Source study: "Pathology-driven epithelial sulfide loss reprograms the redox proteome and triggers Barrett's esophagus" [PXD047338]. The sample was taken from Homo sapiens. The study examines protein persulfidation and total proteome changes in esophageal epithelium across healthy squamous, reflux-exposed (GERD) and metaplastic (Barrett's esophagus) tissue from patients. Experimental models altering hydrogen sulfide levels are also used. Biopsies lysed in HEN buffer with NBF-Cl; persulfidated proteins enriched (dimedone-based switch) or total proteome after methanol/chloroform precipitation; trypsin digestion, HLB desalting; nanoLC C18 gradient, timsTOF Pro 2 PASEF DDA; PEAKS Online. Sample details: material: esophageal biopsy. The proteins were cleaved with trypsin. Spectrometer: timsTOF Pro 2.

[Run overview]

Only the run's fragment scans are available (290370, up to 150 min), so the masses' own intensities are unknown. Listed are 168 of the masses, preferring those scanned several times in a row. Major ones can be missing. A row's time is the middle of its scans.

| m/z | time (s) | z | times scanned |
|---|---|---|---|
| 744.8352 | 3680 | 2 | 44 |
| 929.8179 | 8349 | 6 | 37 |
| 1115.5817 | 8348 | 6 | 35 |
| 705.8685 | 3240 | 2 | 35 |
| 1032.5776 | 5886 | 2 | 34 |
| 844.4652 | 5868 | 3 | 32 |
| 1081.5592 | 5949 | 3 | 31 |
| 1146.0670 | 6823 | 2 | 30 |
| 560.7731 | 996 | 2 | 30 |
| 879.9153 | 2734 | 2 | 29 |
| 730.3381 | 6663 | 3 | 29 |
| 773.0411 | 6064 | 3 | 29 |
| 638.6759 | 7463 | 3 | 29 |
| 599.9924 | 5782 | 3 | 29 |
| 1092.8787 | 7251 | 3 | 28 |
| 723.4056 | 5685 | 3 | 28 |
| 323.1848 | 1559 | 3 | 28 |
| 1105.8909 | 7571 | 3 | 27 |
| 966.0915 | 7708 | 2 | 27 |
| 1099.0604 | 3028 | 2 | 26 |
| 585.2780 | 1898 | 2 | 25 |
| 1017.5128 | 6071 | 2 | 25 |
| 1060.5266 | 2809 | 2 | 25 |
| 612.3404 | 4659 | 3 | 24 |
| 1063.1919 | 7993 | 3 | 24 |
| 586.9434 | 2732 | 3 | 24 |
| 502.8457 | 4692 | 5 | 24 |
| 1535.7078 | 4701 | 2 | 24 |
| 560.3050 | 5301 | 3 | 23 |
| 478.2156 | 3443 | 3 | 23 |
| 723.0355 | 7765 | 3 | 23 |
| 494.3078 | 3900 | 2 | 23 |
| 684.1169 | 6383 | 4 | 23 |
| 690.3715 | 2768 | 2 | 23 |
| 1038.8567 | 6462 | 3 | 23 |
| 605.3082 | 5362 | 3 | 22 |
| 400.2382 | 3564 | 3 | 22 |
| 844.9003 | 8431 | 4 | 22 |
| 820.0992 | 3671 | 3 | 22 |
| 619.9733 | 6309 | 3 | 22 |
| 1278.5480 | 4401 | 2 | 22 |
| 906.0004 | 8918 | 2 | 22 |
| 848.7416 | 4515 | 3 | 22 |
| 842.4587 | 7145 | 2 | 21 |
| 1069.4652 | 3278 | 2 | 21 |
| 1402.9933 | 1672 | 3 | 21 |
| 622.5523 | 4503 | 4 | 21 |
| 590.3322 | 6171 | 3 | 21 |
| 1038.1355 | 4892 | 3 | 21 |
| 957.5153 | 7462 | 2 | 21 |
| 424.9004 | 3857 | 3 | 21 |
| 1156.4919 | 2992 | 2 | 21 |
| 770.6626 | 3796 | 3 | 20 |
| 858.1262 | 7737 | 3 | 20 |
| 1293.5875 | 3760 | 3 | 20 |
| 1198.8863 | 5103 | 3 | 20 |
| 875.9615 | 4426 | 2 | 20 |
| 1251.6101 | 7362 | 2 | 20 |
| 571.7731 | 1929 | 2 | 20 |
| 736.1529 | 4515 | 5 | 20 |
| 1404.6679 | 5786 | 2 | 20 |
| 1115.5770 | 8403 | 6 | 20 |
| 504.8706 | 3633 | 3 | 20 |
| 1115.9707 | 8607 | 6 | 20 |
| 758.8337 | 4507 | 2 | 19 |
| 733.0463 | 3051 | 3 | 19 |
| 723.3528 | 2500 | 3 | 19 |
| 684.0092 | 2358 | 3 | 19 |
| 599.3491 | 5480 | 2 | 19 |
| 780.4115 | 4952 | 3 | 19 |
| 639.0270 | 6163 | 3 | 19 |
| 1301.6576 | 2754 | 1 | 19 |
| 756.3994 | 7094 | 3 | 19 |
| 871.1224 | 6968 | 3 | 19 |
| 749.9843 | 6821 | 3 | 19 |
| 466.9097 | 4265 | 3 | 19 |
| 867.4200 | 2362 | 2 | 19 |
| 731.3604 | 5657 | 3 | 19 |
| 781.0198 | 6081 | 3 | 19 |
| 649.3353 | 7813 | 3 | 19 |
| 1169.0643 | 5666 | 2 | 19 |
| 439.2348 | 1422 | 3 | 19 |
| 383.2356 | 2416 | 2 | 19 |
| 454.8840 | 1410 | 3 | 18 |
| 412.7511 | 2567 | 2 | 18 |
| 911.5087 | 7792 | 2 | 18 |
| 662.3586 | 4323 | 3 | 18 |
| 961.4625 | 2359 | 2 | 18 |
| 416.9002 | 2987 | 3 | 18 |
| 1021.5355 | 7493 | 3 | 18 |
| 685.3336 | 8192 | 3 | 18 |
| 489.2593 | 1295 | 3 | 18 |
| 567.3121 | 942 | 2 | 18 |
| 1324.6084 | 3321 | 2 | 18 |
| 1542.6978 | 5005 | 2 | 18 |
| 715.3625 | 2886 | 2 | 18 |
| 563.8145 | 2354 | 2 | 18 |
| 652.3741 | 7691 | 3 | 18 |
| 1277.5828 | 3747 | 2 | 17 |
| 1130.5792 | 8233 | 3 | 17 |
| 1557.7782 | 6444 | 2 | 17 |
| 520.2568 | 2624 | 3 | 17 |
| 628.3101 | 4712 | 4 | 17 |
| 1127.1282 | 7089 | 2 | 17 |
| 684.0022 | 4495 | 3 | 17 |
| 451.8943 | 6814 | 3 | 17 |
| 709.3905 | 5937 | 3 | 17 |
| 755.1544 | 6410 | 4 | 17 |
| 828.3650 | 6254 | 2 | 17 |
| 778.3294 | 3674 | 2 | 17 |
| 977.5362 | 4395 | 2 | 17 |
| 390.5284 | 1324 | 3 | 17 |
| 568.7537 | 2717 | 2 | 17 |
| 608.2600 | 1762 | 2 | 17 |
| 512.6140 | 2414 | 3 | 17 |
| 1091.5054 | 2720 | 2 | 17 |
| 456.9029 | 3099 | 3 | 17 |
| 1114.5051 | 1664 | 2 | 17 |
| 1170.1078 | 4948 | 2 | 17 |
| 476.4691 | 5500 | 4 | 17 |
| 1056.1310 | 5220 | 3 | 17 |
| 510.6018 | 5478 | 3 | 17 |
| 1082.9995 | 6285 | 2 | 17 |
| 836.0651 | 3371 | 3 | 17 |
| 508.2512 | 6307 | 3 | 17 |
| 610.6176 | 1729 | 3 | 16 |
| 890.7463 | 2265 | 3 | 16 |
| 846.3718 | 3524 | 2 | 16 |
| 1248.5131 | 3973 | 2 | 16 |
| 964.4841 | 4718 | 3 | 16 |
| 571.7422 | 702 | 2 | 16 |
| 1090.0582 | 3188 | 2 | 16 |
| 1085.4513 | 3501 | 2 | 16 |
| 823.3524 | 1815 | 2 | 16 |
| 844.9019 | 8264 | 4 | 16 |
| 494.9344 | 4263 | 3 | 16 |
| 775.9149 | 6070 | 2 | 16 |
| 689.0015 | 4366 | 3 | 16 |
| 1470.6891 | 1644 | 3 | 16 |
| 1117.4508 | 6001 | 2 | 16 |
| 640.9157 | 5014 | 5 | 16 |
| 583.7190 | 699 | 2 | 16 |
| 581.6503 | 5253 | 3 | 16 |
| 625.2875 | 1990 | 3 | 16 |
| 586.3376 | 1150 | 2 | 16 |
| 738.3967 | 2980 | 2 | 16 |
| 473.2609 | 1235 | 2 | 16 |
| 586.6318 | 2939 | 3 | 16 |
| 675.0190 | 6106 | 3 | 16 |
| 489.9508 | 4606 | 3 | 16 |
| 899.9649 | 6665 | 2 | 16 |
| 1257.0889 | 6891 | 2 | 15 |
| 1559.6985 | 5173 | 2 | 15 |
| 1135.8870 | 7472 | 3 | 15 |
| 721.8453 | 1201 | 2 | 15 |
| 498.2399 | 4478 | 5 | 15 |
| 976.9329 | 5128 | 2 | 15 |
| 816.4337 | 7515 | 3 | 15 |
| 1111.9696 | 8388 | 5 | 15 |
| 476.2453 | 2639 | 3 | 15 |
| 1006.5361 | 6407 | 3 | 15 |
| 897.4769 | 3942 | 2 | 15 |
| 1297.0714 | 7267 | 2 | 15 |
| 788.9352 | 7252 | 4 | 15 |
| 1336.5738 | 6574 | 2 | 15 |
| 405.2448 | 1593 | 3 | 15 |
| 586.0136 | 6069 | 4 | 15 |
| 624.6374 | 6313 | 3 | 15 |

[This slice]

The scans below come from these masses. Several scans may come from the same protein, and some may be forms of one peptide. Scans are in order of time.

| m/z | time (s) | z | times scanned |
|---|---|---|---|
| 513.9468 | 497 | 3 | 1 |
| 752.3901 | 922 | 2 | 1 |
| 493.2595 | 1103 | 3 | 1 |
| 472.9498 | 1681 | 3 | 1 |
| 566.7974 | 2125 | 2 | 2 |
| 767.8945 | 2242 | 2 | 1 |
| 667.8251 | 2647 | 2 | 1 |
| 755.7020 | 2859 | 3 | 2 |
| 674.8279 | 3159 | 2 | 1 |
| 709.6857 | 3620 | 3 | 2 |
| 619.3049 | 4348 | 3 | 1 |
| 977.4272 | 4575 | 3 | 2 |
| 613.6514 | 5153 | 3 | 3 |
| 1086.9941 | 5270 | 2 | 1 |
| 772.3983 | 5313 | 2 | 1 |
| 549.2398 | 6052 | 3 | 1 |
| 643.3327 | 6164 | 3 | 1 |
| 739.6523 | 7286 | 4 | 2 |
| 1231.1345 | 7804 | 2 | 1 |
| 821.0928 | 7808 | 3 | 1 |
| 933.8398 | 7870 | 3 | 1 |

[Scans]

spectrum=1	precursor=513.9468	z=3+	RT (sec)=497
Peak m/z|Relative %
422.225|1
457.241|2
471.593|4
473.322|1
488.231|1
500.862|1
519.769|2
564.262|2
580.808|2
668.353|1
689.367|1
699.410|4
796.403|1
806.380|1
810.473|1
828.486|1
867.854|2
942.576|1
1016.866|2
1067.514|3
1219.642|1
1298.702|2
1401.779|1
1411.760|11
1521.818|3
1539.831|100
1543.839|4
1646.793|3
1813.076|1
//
Hits: {"SRERPSQPEGLRK": "toss-up, 60%", "anything else": "toss-up, 40%"}
Protein: Eukaryotic translation initiation factor 4 gamma 1 (EIF4G1, Q04637), if the peptide is right
Interpreted peaks: y4 at 473.322, y6 at 699.410, b9 at 1067.514, b11-H2O at 1219.642, precursor at 1539.831

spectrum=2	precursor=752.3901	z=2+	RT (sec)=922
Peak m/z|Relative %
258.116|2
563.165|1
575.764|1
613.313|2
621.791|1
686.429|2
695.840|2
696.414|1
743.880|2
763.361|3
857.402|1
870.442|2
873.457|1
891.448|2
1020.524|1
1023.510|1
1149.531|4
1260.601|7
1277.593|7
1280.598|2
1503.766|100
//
Hits: {"LIQEEKETTEQR": "near certain, 99%"}
Protein: Liprin-alpha-3 (PPFIA3, O75145)
Interpreted peaks: b5 at 613.313, y11 2+ at 695.840, precursor-NH3 2+ at 743.880, y6 at 763.361, b7 at 870.442, y7 at 891.448, y9 at 1149.531, y10 at 1277.593, precursor at 1503.766

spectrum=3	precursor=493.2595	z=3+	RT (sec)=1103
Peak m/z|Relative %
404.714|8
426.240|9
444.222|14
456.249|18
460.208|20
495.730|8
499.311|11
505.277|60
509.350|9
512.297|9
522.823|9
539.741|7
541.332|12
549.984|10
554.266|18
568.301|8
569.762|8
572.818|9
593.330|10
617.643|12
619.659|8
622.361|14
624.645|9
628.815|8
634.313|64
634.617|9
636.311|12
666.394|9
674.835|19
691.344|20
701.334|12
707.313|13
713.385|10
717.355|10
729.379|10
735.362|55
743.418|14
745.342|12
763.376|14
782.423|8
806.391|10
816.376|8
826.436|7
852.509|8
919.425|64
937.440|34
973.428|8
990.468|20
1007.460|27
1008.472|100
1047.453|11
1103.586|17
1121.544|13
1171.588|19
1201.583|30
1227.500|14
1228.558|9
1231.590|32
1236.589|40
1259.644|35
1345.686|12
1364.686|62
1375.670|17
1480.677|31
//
Hits: {"IKDIAW[+15.9949]TEDSKR": "very likely, 90%"}
Protein: WD repeat-containing protein 1 (WDR1, O75083)
Interpreted peaks: y7-H2O 2+ at 460.208, y8-H2O 2+ at 495.730, y4 at 505.277, b5 at 541.332, y5 at 634.313, y6-H2O at 717.355, y6 at 735.362, b6 at 743.418, b7-H2O at 826.436, y7-H2O at 919.425, y7 at 937.440, y8-H2O at 990.468, y8 at 1008.472, y9 at 1121.544, y10 at 1236.589, y11 at 1364.686

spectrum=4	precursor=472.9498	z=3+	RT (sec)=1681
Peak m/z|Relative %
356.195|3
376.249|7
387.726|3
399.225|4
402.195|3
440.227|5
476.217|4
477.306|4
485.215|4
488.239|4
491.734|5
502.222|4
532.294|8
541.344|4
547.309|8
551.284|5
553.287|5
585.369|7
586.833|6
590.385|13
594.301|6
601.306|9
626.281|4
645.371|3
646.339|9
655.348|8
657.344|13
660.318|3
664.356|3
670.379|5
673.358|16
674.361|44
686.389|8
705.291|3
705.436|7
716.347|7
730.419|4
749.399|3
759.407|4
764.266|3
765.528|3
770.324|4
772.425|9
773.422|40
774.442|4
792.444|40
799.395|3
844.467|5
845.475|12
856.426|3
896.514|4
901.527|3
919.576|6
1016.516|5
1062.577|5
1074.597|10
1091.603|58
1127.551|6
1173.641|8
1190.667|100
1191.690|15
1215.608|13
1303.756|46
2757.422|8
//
Hits: {"LLVGNKSDLTTKK": "near certain, 99%"}
Protein: Ras-related protein Rab-1B (RAB1B, Q9H0U4) (or a close relative)
Interpreted peaks: y4 at 477.306, y11-H2O 2+ at 586.833, y5 at 590.385, y7 at 792.444, y10 at 1091.603, y11-NH3 at 1173.641, y11 at 1190.667, y12 at 1303.756

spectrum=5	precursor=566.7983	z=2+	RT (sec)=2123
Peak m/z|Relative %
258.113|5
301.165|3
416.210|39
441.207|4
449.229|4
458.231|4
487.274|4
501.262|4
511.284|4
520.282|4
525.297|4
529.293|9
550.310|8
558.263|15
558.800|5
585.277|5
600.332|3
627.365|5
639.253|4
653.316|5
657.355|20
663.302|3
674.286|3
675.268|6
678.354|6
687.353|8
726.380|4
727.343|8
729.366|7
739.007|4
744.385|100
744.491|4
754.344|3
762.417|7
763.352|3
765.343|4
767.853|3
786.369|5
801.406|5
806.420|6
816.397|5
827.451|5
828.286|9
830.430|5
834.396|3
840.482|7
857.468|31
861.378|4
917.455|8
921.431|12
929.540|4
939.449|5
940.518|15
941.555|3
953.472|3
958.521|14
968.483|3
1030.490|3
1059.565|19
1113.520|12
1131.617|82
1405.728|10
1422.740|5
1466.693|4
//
Hits: {"SSTLSQLPGDK": "near certain, 99%"}
Protein: C-Jun-amino-terminal kinase-interacting protein 4 (SPAG9, O60271)
Interpreted peaks: b3-H2O at 258.113, y4 at 416.210, b5-H2O at 458.231, y5-H2O at 511.284, y5 at 529.293, y6 at 657.355, y7-H2O at 726.380, y7 at 744.385, y8 at 857.468, y9-H2O at 940.518, y9 at 958.521, b10-H2O at 968.483

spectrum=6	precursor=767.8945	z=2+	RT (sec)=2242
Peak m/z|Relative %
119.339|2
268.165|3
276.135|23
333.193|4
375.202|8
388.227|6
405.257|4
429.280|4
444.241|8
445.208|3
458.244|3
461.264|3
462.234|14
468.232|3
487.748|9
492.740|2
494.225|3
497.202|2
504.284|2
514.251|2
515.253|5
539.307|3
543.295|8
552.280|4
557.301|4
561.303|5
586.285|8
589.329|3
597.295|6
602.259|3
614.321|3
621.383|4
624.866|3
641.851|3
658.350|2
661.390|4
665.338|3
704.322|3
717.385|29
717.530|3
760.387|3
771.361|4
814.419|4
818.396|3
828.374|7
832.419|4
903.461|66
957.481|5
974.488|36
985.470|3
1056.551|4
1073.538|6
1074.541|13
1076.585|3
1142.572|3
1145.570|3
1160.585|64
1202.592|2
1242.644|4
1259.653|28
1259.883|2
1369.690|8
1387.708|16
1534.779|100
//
Hits: {"FQVSVAADGAQKEGK": "near certain, 99%"}
Protein: Serine/threonine-protein kinase WNK1 (WNK1, Q9H4A3)
Interpreted peaks: b2 at 276.135, b3 at 375.202, y4-NH3 at 444.241, b4-NH3 at 445.208, y4 at 461.264, b4 at 462.234, y10 2+ at 487.748, b5-H2O at 543.295, b5 at 561.303, y5 at 589.329, b6-H2O at 614.321, y7 at 717.385, y8-H2O at 814.419, b8 at 818.396, y8 at 832.419, y9 at 903.461, y10-NH3 at 957.481, y10 at 974.488, y11-NH3 at 1056.551, y11 at 1073.538, b11 at 1074.541, y12-H2O at 1142.572, y12 at 1160.585, y13-NH3 at 1242.644, y13 at 1259.653, y14-H2O at 1369.690, y14 at 1387.708, precursor at 1534.779

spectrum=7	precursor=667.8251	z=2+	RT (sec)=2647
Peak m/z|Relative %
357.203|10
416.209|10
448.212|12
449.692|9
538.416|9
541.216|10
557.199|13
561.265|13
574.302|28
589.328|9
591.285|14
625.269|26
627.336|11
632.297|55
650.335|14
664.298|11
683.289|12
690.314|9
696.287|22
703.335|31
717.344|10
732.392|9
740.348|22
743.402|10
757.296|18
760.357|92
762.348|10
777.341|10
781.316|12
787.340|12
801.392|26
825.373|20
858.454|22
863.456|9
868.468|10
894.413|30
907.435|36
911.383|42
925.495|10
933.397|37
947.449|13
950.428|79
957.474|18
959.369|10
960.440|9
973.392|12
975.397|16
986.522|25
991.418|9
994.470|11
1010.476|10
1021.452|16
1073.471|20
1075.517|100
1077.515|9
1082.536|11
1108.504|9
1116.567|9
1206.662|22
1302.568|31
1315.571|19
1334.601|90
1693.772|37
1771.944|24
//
Hits: {"AAELW[+3.9949]GEQAEAR": "toss-up, 40%", "anything else": "toss-up, 60%"}
Protein: Golgin subfamily A member 2 (GOLGA2, Q08379), if the peptide is right
Interpreted peaks: b6 at 632.297, y6 at 703.335, y7 at 760.357, y8-NH3 at 933.397, y8 at 950.428, b9 at 960.440

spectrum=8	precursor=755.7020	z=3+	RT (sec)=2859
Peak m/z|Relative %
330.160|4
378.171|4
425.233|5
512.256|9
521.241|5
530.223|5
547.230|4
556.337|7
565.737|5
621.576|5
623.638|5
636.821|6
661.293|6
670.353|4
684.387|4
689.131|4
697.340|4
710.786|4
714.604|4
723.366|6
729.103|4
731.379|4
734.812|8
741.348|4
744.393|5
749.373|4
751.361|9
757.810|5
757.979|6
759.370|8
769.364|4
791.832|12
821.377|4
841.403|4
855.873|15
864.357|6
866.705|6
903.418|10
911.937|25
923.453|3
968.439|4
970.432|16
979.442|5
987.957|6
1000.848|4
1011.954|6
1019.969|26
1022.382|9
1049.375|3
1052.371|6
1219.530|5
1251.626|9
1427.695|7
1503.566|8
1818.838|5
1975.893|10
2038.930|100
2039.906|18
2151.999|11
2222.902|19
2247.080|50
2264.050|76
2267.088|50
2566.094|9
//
Hits: {"LITDLQDQNQKM[+15.9949]M[+15.9949]LEQER": "very likely, 90%"}
Protein: Kinesin-1 heavy chain (KIF5B, P33176)
Interpreted peaks: b4-H2O at 425.233, b5 at 556.337, y10-NH3 2+ at 661.293, b6 at 684.387, y6 at 821.377, y14-NH3 2+ at 903.418, y14 2+ at 911.937, y7 at 968.439, y16 2+ at 1019.969, b12-NH3 at 1427.695, y16 at 2038.930, y17 at 2151.999

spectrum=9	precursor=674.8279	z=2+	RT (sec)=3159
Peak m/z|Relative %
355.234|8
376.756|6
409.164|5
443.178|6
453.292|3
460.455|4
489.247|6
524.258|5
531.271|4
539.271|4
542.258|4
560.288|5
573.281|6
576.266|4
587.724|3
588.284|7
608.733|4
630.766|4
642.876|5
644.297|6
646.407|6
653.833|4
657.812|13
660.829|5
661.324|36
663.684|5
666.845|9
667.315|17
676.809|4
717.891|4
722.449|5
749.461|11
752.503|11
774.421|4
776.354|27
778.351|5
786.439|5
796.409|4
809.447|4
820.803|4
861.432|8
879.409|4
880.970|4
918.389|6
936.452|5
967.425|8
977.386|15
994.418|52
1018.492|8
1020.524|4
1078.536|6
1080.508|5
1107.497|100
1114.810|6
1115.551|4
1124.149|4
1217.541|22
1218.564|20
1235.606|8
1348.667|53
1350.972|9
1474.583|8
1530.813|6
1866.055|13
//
Hits: {"LQIW[+31.9898]DTAGQER": "likely, 65%", "LQLW[+31.9898]DTAGQER": "long shot, 20%", "anything else": "long shot, 15%"}
Protein: Ras-related protein Rab-1B (RAB1B, Q9H0U4) (or a close relative)
Interpreted peaks under the best match: b3 at 355.234, y4 at 489.247, y5-H2O at 542.258, y5 at 560.288, y6-NH3 at 644.297, y6 at 661.324, y7 at 776.354, y8-NH3 at 977.386, y8 at 994.418, y9 at 1107.497, y10-H2O at 1217.541

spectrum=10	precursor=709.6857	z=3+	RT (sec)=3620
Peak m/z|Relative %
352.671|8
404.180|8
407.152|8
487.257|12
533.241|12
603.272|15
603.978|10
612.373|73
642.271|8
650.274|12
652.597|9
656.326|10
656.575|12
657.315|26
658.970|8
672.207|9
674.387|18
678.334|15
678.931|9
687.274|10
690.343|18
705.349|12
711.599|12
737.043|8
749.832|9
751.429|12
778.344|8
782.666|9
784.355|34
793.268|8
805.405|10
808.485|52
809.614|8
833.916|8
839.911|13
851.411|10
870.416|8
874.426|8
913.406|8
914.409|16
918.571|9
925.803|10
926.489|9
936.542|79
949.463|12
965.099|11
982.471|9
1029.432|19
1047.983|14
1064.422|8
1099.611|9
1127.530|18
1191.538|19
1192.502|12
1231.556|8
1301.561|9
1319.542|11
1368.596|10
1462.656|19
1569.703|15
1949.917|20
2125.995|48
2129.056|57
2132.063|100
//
Hits: {"KQLIEPVQYDEQGM[+15.9949]AFSK": "very likely, 90%"}
Protein: Small ribosomal subunit protein uS9m (MRPS9, P82933)
Interpreted peaks: internal QYD at 407.152, internal PVQYD at 603.272, b5 at 612.373, y13-NH3 2+ at 749.832, y7 at 784.355, b7 at 808.485, y15-H2O 2+ at 870.416, y8 at 913.406, b8 at 936.542, b17-NH3 2+ at 982.471, b9 at 1099.611, y11-H2O at 1301.561, y11 at 1319.542

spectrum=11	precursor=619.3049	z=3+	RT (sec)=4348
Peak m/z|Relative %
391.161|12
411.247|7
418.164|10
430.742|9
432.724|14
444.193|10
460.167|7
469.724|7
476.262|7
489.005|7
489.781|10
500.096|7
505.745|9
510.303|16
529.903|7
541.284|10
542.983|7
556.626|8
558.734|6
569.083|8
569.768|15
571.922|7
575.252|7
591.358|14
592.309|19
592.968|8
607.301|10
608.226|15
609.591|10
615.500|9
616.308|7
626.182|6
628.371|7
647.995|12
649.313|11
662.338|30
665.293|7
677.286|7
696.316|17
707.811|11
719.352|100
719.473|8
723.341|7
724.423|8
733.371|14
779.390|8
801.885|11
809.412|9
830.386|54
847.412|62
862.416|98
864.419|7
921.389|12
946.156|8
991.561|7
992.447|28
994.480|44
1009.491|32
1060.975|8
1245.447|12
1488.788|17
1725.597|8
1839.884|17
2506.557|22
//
Hits: {"ARPFFNEFQGADSEIK": "very likely, 90%"}
Protein: Roundabout homolog 1 (ROBO1, Q9Y6N7)
Interpreted peaks: internal FNE at 391.161, y4 at 476.262, y6 at 662.338, y7 at 719.352, b6 at 733.371, y8-NH3 at 830.386, y8 at 847.412, b7 at 862.416, b8-NH3 at 992.447, y9 at 994.480, b8 at 1009.491

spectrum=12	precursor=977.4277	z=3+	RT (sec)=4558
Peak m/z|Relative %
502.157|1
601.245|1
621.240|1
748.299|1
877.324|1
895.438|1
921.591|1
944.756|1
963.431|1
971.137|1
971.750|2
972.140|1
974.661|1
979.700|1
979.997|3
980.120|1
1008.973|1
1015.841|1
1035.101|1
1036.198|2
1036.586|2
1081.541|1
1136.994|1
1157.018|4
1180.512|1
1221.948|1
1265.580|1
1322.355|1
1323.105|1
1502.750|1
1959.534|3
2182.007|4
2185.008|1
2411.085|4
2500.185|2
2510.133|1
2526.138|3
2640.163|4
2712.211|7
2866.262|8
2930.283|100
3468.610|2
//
Hits: {"M[+15.9949]AADDVEEYM[+15.9949]IERPEPEFQDLNEK": "toss-up, 60%", "anything else": "toss-up, 40%"}
Protein: Programmed cell death protein 10 (PDCD10, Q9BUL8), if the peptide is right
Interpreted peaks: b5-H2O at 502.157, b8 at 877.324, precursor-NH3 3+ at 971.750, y19 at 2411.085, y20 at 2526.138, y22 at 2712.211, precursor at 2930.283

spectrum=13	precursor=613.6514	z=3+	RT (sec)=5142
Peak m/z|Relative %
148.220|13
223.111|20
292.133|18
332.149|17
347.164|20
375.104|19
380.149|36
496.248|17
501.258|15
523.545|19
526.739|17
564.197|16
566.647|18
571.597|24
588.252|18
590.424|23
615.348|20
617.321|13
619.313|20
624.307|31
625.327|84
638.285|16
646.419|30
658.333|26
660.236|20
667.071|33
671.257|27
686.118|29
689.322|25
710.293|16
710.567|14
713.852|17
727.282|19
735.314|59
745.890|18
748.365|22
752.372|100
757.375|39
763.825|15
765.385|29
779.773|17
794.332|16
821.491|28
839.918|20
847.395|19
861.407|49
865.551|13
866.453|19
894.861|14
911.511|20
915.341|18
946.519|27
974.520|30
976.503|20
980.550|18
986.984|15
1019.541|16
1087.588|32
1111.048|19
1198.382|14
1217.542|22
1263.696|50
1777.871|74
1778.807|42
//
Hits: {"KLEM[+15.9949]TELLLQQFSSR": "very likely, 90%"}
Protein: Golgin subfamily A member 2 (GOLGA2, Q08379)
Interpreted peaks: y4 at 496.248, b5 at 619.313, y5 at 624.307, b12 2+ at 745.890, b6 at 748.365, y6 at 752.372, a8 at 946.519, b8 at 974.520, b9 at 1087.588

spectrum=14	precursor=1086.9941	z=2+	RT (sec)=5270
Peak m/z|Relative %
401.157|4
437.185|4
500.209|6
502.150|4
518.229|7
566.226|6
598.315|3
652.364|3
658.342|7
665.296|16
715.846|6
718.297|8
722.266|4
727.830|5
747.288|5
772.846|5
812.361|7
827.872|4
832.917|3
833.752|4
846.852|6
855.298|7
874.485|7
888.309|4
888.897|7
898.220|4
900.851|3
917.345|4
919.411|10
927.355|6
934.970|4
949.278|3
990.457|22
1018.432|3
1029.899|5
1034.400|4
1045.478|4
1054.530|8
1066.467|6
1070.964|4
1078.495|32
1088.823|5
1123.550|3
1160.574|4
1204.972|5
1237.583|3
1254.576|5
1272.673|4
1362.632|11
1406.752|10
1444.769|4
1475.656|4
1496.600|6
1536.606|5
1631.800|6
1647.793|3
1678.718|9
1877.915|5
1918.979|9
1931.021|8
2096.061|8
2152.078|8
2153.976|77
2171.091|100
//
Hits: {"EAM[+15.9949]VAFFNSAVASAEEEQAR": "very likely, 90%"}
Protein: Golgin subfamily A member 2 (GOLGA2, Q08379)
Interpreted peaks: b5-H2O at 500.209, b5 at 518.229, b6 at 665.296, b7 at 812.361, y8 at 919.411, y9 at 990.457, b10-H2O at 1066.467, precursor-NH3 2+ at 1078.495, y11 at 1160.574, b12 at 1254.576

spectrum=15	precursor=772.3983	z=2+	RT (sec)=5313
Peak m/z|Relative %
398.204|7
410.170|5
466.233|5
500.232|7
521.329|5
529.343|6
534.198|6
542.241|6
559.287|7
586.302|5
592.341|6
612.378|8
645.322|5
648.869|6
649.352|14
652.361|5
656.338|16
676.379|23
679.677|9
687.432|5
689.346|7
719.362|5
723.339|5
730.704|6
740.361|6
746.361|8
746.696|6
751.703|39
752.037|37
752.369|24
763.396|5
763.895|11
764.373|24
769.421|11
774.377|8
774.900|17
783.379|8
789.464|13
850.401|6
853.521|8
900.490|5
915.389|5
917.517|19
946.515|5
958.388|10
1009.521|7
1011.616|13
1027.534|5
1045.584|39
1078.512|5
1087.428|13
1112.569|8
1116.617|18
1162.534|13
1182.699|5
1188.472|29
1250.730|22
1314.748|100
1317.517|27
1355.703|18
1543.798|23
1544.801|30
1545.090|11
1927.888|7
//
Hits: {"DNPTAQQIM[+15.9949]QLLR": "near certain, 99%"}
Protein: Golgin subfamily A member 2 (GOLGA2, Q08379)
Interpreted peaks: internal PTAQ at 398.204, b4-H2O at 410.170, y4 at 529.343, y5-CH4SO at 612.378, y11-NH3 2+ at 649.352, y5 at 676.379, precursor-H2O 2+ at 763.396, y6 at 789.464, b8-H2O at 850.401, y7-CH4SO at 853.521, y7-NH3 at 900.490, y7 at 917.517, y8 at 1045.584, y9 at 1116.617

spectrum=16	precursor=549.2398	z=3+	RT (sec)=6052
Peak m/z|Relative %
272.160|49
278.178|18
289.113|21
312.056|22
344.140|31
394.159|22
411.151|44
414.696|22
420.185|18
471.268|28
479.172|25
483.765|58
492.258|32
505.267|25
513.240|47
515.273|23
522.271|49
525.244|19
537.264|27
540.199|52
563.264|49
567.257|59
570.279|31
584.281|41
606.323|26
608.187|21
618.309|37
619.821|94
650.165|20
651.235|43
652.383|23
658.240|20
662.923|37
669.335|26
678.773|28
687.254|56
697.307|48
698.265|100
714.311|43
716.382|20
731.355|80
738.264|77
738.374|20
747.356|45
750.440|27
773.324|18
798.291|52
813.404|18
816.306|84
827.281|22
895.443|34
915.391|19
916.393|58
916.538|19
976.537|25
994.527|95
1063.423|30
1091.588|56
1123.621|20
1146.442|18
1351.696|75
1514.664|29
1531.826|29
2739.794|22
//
Hits: {"NPPGFAFVEFEDPR with an aluminium ion in place of three protons (+23.958 Da) (unlocalised)": "very likely, 90%"}
Protein: Serine/arginine-rich splicing factor 3 (SRSF3, P84103) (or a close relative)
Interpreted peaks: y5 2+ at 344.140, y3 at 411.151, b5 at 513.240, y4 at 540.199, y9 2+ at 567.257, b6 at 584.281, y5 at 687.254, b7-NH3 at 714.311, b7 at 731.355, y6-H2O at 798.291, b8-NH3 at 813.404, y6 at 816.306, y7 at 915.391, y13-NH3 at 1514.664

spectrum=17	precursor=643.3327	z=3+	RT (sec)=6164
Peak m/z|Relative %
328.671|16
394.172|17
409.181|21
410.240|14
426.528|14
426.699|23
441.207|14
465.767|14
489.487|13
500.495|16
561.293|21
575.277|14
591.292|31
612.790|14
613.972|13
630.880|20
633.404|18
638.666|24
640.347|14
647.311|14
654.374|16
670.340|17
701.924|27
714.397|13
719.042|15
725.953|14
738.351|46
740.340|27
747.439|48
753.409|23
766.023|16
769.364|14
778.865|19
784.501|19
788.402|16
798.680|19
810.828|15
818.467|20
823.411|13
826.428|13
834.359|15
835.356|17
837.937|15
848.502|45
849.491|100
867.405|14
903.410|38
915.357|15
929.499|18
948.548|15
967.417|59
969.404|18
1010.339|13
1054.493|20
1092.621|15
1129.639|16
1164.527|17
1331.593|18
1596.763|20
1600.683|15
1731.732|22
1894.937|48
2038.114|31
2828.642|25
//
Hits: {"M[+15.9949]KLSDFNDITNM[+15.9949]LLLK": "very likely, 90%"}
Protein: DNA-dependent protein kinase catalytic subunit (PRKDC, P78527)
Interpreted peaks: b7 2+ at 426.699, b5 at 591.292, y5 at 633.404, b6 at 738.351, y6 at 747.439, b13-H2O 2+ at 769.364, b7-NH3 at 835.356, y7 at 848.502, b8 at 967.417, b10-NH3 at 1164.527

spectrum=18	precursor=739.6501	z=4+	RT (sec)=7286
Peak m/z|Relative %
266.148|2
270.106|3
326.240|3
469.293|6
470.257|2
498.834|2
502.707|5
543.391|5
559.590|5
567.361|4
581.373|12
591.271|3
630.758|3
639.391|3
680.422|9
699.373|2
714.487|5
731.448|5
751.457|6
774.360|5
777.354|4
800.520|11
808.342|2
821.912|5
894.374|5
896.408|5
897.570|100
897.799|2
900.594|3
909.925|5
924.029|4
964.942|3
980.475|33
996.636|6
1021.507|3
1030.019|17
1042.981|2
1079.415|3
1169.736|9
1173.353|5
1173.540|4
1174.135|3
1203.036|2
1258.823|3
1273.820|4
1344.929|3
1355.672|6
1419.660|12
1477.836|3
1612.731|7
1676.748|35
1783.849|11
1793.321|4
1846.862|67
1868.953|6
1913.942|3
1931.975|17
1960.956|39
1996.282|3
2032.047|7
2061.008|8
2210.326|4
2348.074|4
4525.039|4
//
Hits: {"RAFSEADM[+15.9949]ERPLQELGLVPSAVLIVAK": "very likely, 90%"}
Protein: UBX domain-containing protein 1 (UBXN1, Q04323)
Interpreted peaks: internal VLI at 326.240, y5 at 543.391, b14 3+ at 559.590, b13 2+ at 774.360, b7 at 777.354, y8 at 800.520, y9 at 897.570, b17 2+ at 980.475, y10 at 996.636, b18-NH3 2+ at 1021.507, b18 2+ at 1030.019, y22-H2O 2+ at 1174.135, b12 at 1419.660, b14 at 1676.748, b16 at 1846.862

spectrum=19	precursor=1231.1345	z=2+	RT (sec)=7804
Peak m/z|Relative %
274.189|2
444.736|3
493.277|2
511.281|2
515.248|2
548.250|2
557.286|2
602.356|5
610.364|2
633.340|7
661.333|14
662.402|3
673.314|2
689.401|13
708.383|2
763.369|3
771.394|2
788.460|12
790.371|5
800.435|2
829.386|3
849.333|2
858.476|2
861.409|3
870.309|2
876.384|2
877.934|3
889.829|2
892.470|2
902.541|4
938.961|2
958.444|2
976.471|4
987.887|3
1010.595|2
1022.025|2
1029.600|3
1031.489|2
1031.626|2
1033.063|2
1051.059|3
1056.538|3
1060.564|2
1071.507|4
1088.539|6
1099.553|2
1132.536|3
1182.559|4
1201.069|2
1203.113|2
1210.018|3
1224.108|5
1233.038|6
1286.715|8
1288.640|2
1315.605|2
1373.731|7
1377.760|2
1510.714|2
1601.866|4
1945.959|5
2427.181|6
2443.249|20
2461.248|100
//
Hits: {"VFDWIEANLSEQQIVSNTLVR": "near certain, 99%"}
Protein: Eukaryotic translation initiation factor 4 gamma 1 (EIF4G1, Q04637)
Interpreted peaks: y2 at 274.189, b4 at 548.250, y5 at 602.356, a5 at 633.340, b5 at 661.333, y6 at 689.401, y7 at 788.460, b6 at 790.371, b7 at 861.409, y16-NH3 2+ at 892.470, b8-NH3 at 958.444, y9 at 1029.600, b9-NH3 at 1071.507, b9 at 1088.539, y19-NH3 2+ at 1099.553, y11 at 1286.715, y12 at 1373.731

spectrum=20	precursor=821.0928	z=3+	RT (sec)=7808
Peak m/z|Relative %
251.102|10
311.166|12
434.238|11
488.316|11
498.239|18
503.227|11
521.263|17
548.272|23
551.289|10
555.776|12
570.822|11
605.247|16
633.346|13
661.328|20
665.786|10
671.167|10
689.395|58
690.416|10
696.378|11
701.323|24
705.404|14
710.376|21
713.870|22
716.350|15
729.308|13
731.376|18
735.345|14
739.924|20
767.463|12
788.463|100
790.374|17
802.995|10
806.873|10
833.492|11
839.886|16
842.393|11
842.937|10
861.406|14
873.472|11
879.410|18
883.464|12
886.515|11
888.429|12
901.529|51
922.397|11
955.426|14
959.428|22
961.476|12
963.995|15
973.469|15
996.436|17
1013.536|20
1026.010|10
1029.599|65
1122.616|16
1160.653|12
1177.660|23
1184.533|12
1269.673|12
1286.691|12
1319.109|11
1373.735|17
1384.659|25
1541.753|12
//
Same neutral mass as scan 19, in a different charge state and at about the same time. Shared peaks include scan 19's b5, b6, b7, y6, y7, y9, y11 and y12.
Hits: {"VFDWIEANLSEQQIVSNTLVR": "near certain, 99%"}
Protein: Eukaryotic translation initiation factor 4 gamma 1 (EIF4G1, Q04637)
Interpreted peaks: y4 at 488.316, y10-NH3 2+ at 570.822, b5 at 661.328, y6 at 689.395, y7 at 788.463, b6 at 790.374, b7 at 861.406, y8 at 901.529, y9 at 1029.599, y11-NH3 at 1269.673, y11 at 1286.691, y12 at 1373.735

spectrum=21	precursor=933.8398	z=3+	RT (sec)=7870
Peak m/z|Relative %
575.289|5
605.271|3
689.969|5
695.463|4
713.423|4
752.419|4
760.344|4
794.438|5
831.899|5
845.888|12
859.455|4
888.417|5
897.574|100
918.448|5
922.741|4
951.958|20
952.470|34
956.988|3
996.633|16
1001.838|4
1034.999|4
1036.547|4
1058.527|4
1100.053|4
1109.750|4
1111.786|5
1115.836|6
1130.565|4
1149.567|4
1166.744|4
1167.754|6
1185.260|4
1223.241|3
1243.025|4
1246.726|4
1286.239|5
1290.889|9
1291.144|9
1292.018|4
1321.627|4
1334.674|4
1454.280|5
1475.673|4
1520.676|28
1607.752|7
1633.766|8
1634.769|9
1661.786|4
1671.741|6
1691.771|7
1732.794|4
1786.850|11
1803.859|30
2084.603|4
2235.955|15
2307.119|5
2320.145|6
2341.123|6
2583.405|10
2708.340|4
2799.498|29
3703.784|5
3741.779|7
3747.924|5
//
Relative to scan 18, the neutral mass is about 156.07 Da lighter. Shared peaks include scan 18's y9 and y10. Moved by the same mass: scan 18's b14 to 1520.676 (b13 here).
Hits: {"AFSEADM[+15.9949]ERPLQELGLVPSAVLIVAK": "toss-up, 60%", "anything else": "toss-up, 40%"}
Protein: UBX domain-containing protein 1 (UBXN1, Q04323), if the peptide is right
Interpreted peaks: b15 2+ at 845.888, y9 at 897.574, b17 2+ at 951.958, y10 at 996.633, b19-H2O 2+ at 1034.999, y11 at 1109.750, y12 at 1166.744, b13 at 1520.676, b14 at 1633.766, b14 13C at 1634.769, b16-NH3 at 1786.850, b16 at 1803.859, precursor at 2799.498

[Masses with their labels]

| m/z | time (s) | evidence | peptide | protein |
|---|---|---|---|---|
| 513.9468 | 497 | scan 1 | SRERPSQPEGLRK (uncertain) | EIF4G1, if the peptide is right |
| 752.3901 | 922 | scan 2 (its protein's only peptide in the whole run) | LIQEEKETTEQR | PPFIA3 (rests on one peptide) |
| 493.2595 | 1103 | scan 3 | IKDIAW[+15.9949]TEDSKR | WDR1 |
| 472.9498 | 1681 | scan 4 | LLVGNKSDLTTKK | RAB1B (or a close relative) |
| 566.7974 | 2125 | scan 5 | SSTLSQLPGDK | SPAG9 |
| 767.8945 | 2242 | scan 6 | FQVSVAADGAQKEGK | WNK1 |
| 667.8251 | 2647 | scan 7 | AAELW[+3.9949]GEQAEAR (only a guess) | GOLGA2, if the peptide is right |
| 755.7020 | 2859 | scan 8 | LITDLQDQNQKM[+15.9949]M[+15.9949]LEQER | KIF5B |
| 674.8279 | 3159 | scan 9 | LQIW[+31.9898]DTAGQER (I or L uncertain) | RAB1B (or a close relative) |
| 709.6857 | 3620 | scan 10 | KQLIEPVQYDEQGM[+15.9949]AFSK | MRPS9 |
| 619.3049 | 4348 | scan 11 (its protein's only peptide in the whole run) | ARPFFNEFQGADSEIK | ROBO1 (rests on one peptide) |
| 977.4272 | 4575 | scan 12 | M[+15.9949]AADDVEEYM[+15.9949]IERPEPEFQDLNEK (uncertain) | PDCD10, if the peptide is right |
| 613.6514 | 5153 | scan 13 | KLEM[+15.9949]TELLLQQFSSR | GOLGA2 |
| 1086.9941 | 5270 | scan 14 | EAM[+15.9949]VAFFNSAVASAEEEQAR | GOLGA2 |
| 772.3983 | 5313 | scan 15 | DNPTAQQIM[+15.9949]QLLR | GOLGA2 |
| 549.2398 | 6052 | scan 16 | NPPGFAFVEFEDPR, carrying an aluminium ion in place of three protons (+23.958 Da) at an undetermined site | SRSF3 (or a close relative) |
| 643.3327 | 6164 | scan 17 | M[+15.9949]KLSDFNDITNM[+15.9949]LLLK | PRKDC |
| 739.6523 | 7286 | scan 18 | RAFSEADM[+15.9949]ERPLQELGLVPSAVLIVAK | UBXN1 |
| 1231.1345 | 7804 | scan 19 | VFDWIEANLSEQQIVSNTLVR | EIF4G1 |
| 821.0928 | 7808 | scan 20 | VFDWIEANLSEQQIVSNTLVR | EIF4G1 |
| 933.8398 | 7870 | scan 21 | AFSEADM[+15.9949]ERPLQELGLVPSAVLIVAK (uncertain) | UBXN1, if the peptide is right |

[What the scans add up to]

- Scans 4 and 9: 2 peptides of Ras-related protein Rab-1B (RAB1B, Q9H0U4). These scans cover residues 59-69 and 117-129 of its 201 residues. Each could also come from a close relative.
- Scans 13, 14 and 15: 3 peptides of Golgin subfamily A member 2 (GOLGA2, Q08379). These scans cover residues 341-355, 734-753 and 956-968 of its 1002 residues. Scan 7 may belong here too.